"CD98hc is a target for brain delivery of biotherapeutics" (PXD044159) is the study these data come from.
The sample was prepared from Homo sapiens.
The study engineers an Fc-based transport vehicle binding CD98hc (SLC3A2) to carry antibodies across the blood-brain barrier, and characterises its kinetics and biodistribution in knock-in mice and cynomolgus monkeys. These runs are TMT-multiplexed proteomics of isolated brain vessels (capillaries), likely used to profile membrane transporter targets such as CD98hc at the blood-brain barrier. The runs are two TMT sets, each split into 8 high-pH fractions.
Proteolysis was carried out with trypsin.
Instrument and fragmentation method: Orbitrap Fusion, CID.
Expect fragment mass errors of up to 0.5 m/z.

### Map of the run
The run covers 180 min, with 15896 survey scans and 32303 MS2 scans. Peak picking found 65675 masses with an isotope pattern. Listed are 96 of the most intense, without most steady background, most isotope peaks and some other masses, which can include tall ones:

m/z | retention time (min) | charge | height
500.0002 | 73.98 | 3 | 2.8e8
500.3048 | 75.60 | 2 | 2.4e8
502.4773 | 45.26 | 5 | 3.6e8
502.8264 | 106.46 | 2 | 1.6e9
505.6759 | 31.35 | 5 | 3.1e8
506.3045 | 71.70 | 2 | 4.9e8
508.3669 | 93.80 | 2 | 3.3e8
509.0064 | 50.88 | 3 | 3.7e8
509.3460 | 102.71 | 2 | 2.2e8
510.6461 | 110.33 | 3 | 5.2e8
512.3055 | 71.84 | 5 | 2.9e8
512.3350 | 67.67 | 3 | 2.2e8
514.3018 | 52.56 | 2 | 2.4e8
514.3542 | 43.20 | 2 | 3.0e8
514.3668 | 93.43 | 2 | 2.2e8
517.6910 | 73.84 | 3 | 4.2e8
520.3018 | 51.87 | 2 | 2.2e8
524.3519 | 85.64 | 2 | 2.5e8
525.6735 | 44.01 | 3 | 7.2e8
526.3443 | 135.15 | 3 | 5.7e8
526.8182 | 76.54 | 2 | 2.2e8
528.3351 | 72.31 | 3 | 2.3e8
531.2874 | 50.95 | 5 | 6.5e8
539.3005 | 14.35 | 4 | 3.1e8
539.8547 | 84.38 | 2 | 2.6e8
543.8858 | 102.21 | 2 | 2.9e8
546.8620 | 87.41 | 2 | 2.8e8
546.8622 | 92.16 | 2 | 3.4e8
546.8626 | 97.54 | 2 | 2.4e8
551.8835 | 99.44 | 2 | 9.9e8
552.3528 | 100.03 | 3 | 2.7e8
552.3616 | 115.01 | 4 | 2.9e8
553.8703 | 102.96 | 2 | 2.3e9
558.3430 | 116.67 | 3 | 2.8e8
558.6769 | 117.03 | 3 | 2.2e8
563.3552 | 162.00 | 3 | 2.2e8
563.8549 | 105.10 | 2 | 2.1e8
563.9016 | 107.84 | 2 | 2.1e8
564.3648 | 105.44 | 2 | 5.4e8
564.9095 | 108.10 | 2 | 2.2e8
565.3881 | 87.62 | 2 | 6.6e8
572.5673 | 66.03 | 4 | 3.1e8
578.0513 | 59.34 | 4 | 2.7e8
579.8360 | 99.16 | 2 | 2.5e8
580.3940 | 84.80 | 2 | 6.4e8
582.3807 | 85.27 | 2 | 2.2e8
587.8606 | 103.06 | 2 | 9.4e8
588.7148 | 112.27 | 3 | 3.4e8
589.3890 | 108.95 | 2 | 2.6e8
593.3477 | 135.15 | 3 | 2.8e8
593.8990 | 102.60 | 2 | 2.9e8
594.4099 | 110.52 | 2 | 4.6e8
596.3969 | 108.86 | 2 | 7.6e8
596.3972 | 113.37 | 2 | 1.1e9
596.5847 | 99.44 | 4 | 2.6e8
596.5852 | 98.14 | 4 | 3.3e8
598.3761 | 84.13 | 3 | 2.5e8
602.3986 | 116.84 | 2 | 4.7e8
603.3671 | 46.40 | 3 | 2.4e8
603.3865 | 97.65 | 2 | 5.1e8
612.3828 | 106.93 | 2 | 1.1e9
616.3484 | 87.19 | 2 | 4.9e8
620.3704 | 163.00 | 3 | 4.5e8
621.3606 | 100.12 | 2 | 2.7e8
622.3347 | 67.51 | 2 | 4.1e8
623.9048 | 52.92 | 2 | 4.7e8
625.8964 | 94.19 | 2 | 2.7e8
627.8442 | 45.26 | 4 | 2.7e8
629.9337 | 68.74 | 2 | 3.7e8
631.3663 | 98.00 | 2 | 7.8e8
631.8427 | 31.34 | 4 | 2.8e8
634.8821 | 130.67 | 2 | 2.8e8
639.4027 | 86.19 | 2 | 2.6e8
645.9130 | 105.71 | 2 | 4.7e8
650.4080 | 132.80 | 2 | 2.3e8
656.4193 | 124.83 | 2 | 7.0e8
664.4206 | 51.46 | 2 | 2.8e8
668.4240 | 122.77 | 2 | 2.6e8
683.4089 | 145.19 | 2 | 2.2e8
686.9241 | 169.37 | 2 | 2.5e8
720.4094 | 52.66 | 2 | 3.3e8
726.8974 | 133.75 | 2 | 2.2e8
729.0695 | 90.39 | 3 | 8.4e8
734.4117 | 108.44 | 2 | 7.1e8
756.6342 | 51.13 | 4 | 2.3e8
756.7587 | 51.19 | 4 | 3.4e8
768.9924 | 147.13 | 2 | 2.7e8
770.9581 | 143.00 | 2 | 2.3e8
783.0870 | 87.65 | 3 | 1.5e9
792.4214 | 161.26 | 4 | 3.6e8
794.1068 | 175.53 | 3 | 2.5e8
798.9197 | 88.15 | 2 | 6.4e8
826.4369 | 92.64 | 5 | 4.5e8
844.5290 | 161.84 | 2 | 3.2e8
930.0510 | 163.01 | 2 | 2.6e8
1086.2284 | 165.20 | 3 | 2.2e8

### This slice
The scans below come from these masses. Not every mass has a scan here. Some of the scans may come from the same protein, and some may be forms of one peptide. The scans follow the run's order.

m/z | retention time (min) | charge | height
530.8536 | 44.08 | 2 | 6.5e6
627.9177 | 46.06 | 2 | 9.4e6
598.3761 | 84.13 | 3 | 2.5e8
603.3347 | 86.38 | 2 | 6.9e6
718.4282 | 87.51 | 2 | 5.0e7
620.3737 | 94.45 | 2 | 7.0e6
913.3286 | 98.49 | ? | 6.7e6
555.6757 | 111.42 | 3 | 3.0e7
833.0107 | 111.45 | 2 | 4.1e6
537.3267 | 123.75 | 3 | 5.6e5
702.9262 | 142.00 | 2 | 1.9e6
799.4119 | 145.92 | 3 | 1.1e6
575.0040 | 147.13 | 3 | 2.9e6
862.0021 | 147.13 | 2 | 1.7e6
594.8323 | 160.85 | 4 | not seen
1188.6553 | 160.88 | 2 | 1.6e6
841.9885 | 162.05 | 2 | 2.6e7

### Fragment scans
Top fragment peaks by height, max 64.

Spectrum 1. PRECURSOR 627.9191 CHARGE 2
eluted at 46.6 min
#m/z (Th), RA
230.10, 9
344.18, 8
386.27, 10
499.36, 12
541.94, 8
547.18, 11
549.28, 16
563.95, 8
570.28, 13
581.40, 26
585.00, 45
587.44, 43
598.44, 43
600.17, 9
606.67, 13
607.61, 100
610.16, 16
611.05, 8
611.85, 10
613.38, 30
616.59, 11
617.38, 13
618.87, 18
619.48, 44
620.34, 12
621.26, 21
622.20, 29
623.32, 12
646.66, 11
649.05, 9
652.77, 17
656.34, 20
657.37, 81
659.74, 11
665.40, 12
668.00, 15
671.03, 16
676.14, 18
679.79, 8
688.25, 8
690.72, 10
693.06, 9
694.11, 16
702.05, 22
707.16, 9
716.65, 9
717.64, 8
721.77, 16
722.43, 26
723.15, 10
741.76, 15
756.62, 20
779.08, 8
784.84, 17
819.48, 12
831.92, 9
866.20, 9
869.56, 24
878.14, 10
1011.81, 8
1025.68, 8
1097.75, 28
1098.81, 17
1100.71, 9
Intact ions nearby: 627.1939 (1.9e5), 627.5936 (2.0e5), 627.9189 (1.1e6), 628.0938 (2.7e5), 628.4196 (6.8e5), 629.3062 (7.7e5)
Possible sequences:
* [TMT6plex]-RLVPPSK[TMT6plex]: 0.75
Labelled peaks:
* 386.27 = b1
* 499.36 = b2
* 581.40 = b3-NH3
* 598.44 = b3
* 618.87 = parent-H2O^2
* 657.37 = y4
* 756.62 = y5
* 869.56 = y6

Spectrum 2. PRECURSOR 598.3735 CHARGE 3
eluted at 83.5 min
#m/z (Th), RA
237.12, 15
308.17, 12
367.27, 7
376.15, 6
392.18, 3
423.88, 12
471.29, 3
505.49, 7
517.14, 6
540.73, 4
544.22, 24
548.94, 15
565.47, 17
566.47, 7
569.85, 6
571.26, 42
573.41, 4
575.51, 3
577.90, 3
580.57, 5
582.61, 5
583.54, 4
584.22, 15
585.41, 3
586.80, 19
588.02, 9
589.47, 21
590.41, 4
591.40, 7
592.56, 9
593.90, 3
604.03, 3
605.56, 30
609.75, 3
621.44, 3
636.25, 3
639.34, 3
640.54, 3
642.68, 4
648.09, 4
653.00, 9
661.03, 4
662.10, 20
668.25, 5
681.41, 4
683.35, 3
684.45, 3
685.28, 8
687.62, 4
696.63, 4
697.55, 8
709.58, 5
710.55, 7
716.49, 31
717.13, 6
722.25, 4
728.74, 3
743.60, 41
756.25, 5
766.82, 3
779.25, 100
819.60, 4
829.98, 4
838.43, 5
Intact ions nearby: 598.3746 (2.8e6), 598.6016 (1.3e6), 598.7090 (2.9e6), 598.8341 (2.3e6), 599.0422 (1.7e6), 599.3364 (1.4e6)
Possible sequences:
* VHAYIISYLK[TMT6plex]K[TMT6plex]: 0.99
Labelled peaks:
* 237.12 = b2
* 308.17 = b3
* 376.15 = y1
* 423.88 = y3^2
* 471.29 = b4
* 548.94 = y5^2
* 565.47 = y10^3
* 584.22 = b5
* 585.41 = b5 M+1
* 592.56 = parent-H2O^3
* 605.56 = y6^2
* 653.00 = y7-H2O^2
* 662.10 = y7^2
* 716.49 = y2-NH3
* 743.60 = y8^2
* 779.25 = y9^2

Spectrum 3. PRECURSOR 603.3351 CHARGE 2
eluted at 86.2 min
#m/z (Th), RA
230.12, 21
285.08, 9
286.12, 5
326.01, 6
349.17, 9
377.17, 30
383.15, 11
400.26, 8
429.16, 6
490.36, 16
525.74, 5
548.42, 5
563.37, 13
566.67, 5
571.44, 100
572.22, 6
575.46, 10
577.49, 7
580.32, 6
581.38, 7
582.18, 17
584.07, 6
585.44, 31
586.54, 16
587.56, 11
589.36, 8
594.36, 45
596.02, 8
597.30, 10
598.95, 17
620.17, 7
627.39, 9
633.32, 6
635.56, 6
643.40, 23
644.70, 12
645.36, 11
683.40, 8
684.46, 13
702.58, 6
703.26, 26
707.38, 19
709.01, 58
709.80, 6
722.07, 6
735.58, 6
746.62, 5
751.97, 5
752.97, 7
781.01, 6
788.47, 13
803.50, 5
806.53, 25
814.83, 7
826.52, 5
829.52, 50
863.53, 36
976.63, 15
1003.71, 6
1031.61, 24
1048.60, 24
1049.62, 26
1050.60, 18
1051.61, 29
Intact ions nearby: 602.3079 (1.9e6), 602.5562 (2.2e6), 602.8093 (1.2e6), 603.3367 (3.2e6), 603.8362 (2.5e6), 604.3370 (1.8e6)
Possible sequences:
* [TMT6plex]-FWGSVGPAR: 0.99
Labelled peaks:
* 349.17 = a1
* 377.17 = b1
* 400.26 = y4
* 563.37 = b2
* 594.36 = parent-H2O^2
* 643.40 = y7
* 707.38 = b4
* 788.47 = b5-H2O
* 806.53 = b5
* 829.52 = y8
* 863.53 = b6
* 1031.61 = b8

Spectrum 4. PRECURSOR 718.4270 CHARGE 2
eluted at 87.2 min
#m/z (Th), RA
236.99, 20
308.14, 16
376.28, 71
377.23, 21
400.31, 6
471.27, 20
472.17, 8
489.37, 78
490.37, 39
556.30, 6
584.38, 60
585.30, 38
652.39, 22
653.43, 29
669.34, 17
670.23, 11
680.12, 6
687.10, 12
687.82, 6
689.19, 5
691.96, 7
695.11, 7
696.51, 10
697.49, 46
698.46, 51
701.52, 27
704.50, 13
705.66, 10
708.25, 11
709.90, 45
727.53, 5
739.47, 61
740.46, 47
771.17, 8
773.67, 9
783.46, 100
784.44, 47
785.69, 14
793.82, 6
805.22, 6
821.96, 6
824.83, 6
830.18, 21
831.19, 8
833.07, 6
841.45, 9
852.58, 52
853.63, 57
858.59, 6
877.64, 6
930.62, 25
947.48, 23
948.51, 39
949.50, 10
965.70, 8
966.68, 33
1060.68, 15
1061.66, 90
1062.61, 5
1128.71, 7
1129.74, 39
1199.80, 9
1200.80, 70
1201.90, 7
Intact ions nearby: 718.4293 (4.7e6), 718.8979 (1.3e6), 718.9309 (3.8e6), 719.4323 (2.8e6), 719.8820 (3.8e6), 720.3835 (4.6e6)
Relative to scan 2, this peptide measures about 357.26 Da lighter. Recurring here: that scan's b3, b4, b5 and y1.
Possible sequences:
* VHAYIISYLK[TMT6plex]: 0.99
Labelled peaks:
* 308.14 = b3
* 376.28 = y1
* 377.23 = y1 M+1
* 471.27 = b4
* 472.17 = b4 M+1
* 489.37 = y2
* 584.38 = b5
* 652.39 = y3
* 697.49 = b6
* 709.90 = parent-H2O^2
* 739.47 = y4
* 852.58 = y5
* 947.48 = b8
* 965.70 = y6
* 1060.68 = b9
* 1128.71 = y7
* 1199.80 = y8

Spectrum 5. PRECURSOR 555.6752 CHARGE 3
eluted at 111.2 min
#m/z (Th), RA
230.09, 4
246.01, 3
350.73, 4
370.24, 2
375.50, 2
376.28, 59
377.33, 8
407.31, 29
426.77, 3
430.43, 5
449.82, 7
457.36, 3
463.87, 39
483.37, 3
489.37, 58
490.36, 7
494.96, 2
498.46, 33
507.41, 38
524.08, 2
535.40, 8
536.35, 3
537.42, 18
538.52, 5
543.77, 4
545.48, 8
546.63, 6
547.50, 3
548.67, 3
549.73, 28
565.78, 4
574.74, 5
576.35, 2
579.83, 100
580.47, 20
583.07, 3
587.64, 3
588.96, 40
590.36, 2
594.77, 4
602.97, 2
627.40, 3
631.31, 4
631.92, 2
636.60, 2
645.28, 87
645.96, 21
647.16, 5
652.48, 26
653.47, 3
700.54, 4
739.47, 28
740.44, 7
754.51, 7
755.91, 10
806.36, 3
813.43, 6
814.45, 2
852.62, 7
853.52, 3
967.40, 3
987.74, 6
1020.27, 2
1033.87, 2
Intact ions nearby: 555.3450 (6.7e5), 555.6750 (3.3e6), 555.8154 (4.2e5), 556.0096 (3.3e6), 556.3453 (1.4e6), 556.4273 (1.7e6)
Against scan 4, this peptide measures about 229.16 Da heavier. Shared peaks include scan 4's y1, y2, y3, y4 and y5. Shifted by that mass: that scan's b3 to 537.42, b4 to 700.54, b5 to 813.43.
Possible sequences:
* [TMT6plex]-VHAYIISYLK[TMT6plex]: 0.99
Labelled peaks:
* 350.73 = b4^2
* 376.28 = y1
* 377.33 = y1 M+1
* 407.31 = b5^2
* 426.77 = y5^2
* 463.87 = b6^2
* 483.37 = y6^2
* 489.37 = y2
* 490.36 = y2 M+1
* 498.46 = b7-H2O^2
* 507.41 = b7^2
* 537.42 = b3
* 538.52 = b3 M+1
* 549.73 = parent-H2O^3
* 579.83 = b8-H2O^2
* 588.96 = b8^2
* 645.28 = b9^2
* 652.48 = y3
* 653.47 = y3 M+1
* 700.54 = b4
* 739.47 = y4
* 740.44 = y4 M+1
* 813.43 = b5
* 814.45 = b5 M+1
* 852.62 = y5
* 853.52 = y5 M+1

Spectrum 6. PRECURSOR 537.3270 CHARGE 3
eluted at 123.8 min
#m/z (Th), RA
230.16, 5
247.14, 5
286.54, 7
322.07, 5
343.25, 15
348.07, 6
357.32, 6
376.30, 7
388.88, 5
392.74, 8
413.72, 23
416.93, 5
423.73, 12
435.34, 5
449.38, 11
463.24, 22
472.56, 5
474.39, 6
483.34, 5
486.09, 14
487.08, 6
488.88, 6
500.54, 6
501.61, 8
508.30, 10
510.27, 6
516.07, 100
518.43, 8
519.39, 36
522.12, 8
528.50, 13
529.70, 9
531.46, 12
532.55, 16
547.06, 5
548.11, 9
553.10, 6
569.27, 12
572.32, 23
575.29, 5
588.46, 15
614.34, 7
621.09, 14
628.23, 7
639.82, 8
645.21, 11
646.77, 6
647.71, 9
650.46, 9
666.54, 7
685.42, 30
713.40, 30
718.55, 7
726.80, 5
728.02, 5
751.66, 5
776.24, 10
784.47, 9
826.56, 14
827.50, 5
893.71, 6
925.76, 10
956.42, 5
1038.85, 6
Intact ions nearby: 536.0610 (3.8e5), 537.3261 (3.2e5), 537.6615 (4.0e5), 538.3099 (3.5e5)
Possible sequences:
* [TMT6plex]-SLPSVLVIHLM[Oxidation]R: 0.99
Labelled peaks:
* 343.25 = y5^2
* 392.74 = y6^2
* 413.72 = b6^2
* 435.34 = y3
* 449.38 = y7^2
* 463.24 = b7^2
* 519.39 = b8^2
* 531.46 = parent-H2O^3
* 572.32 = y4
* 588.46 = b9^2
* 614.34 = b4
* 645.21 = b10^2
* 647.71 = y11^2
* 685.42 = y5
* 713.40 = b5
* 718.55 = b11^2
* 784.47 = y6
* 826.56 = b6
* 827.50 = b6 M+1
* 925.76 = b7
* 1038.85 = b8

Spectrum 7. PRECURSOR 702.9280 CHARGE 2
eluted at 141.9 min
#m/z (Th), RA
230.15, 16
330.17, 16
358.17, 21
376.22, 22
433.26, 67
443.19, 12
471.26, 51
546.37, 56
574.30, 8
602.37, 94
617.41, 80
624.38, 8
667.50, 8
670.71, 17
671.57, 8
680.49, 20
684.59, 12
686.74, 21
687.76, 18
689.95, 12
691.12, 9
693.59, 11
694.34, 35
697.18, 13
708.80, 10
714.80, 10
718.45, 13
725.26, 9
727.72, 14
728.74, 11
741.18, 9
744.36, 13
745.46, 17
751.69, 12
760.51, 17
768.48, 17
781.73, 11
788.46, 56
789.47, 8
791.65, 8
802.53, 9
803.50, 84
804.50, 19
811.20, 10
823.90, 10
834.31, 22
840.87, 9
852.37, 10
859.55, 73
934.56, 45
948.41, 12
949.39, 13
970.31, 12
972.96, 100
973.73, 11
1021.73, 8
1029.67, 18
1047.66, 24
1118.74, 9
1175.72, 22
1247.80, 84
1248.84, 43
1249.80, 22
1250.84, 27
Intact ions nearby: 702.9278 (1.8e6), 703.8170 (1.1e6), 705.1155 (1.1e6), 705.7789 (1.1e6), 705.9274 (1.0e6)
Possible sequences:
* [TMT6plex]-GALMWALGK[TMT6plex]: 0.99
Labelled peaks:
* 330.17 = a2
* 358.17 = b2
* 376.22 = y1
* 433.26 = y2
* 471.26 = b3
* 546.37 = y3
* 602.37 = b4
* 617.41 = y4
* 694.34 = parent-H2O^2
* 788.46 = b5
* 789.47 = b5 M+1
* 803.50 = y5
* 804.50 = y5 M+1
* 859.55 = b6
* 934.56 = y6
* 1029.67 = b8
* 1047.66 = y7
* 1118.74 = y8

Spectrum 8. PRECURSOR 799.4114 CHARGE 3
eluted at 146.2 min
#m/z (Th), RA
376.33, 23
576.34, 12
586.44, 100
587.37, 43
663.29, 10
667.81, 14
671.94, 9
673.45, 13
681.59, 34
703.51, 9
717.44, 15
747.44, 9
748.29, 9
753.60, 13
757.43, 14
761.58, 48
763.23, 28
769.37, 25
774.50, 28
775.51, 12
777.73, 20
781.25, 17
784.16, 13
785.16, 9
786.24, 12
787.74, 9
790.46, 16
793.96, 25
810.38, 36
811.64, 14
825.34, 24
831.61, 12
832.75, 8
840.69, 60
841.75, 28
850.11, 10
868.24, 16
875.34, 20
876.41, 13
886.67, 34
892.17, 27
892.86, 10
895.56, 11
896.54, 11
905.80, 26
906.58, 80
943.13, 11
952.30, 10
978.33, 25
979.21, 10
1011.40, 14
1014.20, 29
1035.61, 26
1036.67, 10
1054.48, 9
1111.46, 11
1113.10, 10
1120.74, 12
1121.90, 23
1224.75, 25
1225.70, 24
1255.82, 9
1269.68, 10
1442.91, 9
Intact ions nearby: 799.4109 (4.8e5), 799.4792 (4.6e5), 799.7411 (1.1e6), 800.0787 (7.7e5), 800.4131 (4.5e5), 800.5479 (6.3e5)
Possible sequences:
* [TMT6plex]-C[Carbamidomethyl]C[Carbamidomethyl]LFPFGLHC[Carbamidomethyl]TGMPIK[TMT6plex]: 0.99
Labelled peaks:
* 376.33 = y1
* 586.44 = y3
* 587.37 = y3 M+1
* 663.29 = b3
* 671.94 = y10^2
* 681.59 = b9^2
* 717.44 = y4
* 757.43 = y5-NH3
* 761.58 = b10^2
* 774.50 = y5
* 775.51 = y5 M+1
* 793.96 = y12^2
* 810.38 = b4
* 831.61 = b12-H2O^2
* 840.69 = b12^2
* 1035.61 = y7
* 1036.67 = y7 M+1
* 1054.48 = b6
* 1111.46 = b7
* 1224.75 = b8
* 1225.70 = b8 M+1

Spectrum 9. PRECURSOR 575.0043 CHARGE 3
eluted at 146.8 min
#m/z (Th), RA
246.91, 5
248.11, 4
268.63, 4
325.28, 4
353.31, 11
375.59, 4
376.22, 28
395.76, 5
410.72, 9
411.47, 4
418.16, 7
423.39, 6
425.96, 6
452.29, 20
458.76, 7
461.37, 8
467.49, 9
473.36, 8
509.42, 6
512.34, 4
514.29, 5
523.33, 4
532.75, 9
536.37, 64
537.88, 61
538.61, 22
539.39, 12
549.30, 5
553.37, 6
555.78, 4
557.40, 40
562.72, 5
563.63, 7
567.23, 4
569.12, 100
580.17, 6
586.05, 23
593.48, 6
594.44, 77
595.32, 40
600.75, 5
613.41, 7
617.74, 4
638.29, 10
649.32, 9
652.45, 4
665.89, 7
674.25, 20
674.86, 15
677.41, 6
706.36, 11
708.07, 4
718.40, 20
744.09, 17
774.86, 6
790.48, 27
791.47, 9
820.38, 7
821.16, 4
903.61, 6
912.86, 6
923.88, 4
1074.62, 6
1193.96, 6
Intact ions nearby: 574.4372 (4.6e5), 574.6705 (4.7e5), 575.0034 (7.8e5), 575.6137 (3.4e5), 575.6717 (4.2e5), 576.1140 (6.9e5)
Possible sequences:
* [TMT6plex]-ATAFGILNGLC[Carbamidomethyl]K[TMT6plex]: 0.99
Labelled peaks:
* 268.63 = y2^2
* 325.28 = y3^2
* 376.22 = y1
* 395.76 = b6^2
* 410.72 = y5^2
* 452.29 = b7^2
* 467.49 = y6^2
* 473.36 = b3
* 509.42 = b8^2
* 536.37 = y2
* 537.88 = b9^2
* 569.12 = parent-H2O^3
* 594.44 = b10^2
* 649.32 = y3
* 674.25 = b11^2
* 677.41 = b5
* 706.36 = y4
* 790.48 = b6
* 791.47 = b6 M+1
* 820.38 = y5
* 903.61 = b7
* 1074.62 = b9

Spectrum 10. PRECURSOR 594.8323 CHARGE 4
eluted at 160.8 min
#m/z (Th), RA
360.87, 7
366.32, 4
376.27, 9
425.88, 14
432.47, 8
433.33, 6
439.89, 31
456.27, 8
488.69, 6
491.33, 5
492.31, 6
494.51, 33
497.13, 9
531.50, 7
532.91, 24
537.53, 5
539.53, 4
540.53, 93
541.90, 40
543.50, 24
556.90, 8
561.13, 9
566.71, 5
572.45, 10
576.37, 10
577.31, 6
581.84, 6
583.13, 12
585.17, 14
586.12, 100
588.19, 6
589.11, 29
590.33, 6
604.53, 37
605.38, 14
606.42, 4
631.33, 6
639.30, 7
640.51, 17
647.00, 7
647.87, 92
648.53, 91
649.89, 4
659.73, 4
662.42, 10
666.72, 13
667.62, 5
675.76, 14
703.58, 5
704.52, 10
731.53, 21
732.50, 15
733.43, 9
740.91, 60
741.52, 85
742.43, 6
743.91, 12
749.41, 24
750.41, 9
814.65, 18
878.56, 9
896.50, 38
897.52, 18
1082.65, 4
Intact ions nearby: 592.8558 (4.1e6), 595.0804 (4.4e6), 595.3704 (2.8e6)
Possible sequences:
* [TMT6plex]-VYIGSFWSQPLLVPDNRR: 0.99
Labelled peaks:
* 492.31 = b2
* 494.51 = y12^3
* 540.53 = y9^2
* 541.90 = b7^2
* 543.50 = y13^3
* 572.45 = y14^3
* 604.53 = y10^2
* 647.87 = y11^2
* 662.42 = b4
* 740.91 = y12^2
* 749.41 = b5
* 750.41 = b5 M+1
* 814.65 = y13^2
* 878.56 = b6-H2O
* 896.50 = b6
* 897.52 = b6 M+1
* 1082.65 = b7

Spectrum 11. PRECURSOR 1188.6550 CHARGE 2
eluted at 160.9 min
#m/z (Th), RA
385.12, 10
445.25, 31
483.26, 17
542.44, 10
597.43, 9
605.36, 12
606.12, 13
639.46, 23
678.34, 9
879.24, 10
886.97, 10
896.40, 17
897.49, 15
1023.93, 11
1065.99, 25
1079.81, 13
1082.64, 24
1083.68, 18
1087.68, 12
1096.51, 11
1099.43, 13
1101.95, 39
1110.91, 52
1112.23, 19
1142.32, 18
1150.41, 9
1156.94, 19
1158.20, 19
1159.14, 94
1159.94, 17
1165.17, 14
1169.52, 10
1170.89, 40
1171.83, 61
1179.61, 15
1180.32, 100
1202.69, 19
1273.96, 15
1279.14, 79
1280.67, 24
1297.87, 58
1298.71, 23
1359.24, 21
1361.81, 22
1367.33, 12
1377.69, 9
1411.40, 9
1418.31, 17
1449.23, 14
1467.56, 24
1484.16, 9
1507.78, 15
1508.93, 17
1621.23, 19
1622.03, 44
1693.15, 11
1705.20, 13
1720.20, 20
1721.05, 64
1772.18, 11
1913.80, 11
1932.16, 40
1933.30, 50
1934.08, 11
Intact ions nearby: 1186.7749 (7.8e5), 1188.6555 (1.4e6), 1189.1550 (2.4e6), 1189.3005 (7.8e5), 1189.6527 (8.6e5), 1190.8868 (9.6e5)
Possible sequences:
* [TMT6plex]-VYIGSFWSQPLLVPDNRR: 0.99
Labelled peaks:
* 445.25 = y3
* 542.44 = y4-H2O
* 605.36 = b3
* 896.40 = b6
* 1079.81 = y9
* 1082.64 = b7
* 1083.68 = b7 M+1
* 1101.95 = b17^2
* 1169.52 = b8
* 1179.61 = parent-H2O^2
* 1280.67 = b9-NH3
* 1297.87 = b9
* 1298.71 = b9 M+1
* 1377.69 = b10-NH3
* 1507.78 = b11
* 1508.93 = b11 M+1
* 1621.23 = b12
* 1720.20 = b13
* 1772.18 = y15
* 1932.16 = b15
* 1933.30 = b15 M+1

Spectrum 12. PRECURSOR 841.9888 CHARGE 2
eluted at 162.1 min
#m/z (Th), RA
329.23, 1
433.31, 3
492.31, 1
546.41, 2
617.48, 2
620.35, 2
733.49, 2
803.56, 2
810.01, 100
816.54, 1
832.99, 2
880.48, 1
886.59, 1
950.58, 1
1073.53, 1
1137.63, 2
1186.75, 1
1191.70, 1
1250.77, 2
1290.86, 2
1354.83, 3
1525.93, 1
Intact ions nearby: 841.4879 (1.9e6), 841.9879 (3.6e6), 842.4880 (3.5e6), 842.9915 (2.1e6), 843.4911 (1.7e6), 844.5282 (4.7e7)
Compared with scan 7, this peptide measures about 278.12 Da heavier. The peaks in common include that scan's y2, y3, y4 and y5. Shifted by that mass: that scan's b4 to 880.48 (b6 here), b6 to 1137.63 (b8 here).
Possible sequences:
* [TMT6plex]-VYGALM[Oxidation]WALGK[TMT6plex]: 0.99
Labelled peaks:
* 329.23 = b1
* 433.31 = y2
* 492.31 = b2
* 546.41 = y3
* 617.48 = y4
* 620.35 = b4
* 733.49 = b5
* 803.56 = y5
* 880.48 = b6
* 1137.63 = b8
* 1250.77 = b9
* 1354.83 = y10

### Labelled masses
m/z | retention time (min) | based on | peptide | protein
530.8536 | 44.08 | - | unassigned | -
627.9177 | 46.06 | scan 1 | [TMT6plex]-RLVPPSK[TMT6plex] (uncertain) | EHD2, if the peptide is right
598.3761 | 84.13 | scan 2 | VHAYIISYLK[TMT6plex]K[TMT6plex] | EHD2 (or a close relative)
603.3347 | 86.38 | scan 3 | [TMT6plex]-FWGSVGPAR | GHDC
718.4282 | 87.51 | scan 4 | VHAYIISYLK[TMT6plex] | EHD2 (or a close relative)
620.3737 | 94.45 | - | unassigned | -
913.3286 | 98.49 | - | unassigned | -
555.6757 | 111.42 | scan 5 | [TMT6plex]-VHAYIISYLK[TMT6plex] | EHD2 (or a close relative)
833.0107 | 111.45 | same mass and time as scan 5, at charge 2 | [TMT6plex]-VHAYIISYLK[TMT6plex] | EHD2 (or a close relative)
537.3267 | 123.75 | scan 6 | [TMT6plex]-SLPSVLVIHLM[Oxidation]R | USP24
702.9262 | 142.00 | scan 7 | [TMT6plex]-GALMWALGK[TMT6plex] | EHD2
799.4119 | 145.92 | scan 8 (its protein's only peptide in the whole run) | [TMT6plex]-C[Carbamidomethyl]C[Carbamidomethyl]LFPFGLHC[Carbamidomethyl]TGMPIK[TMT6plex] | LARS1 (rests on one peptide)
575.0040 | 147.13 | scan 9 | [TMT6plex]-ATAFGILNGLC[Carbamidomethyl]K[TMT6plex] | SV2B
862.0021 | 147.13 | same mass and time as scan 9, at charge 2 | [TMT6plex]-ATAFGILNGLC[Carbamidomethyl]K[TMT6plex] | SV2B
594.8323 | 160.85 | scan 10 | [TMT6plex]-VYIGSFWSQPLLVPDNRR | EHD2
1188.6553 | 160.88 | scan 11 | [TMT6plex]-VYIGSFWSQPLLVPDNRR | EHD2
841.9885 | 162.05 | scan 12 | [TMT6plex]-VYGALM[Oxidation]WALGK[TMT6plex] | EHD2

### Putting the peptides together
- Scans 2, 4, 5, 7, 10, 11 and 12: 5 peptides of EH domain-containing protein 2 (EHD2, Q9NZN4). These scans cover residues 232-242, 252-269 and 306-316 of its 543 residues. 2 of the peptides could also come from a close relative. Scan 1 may belong here too.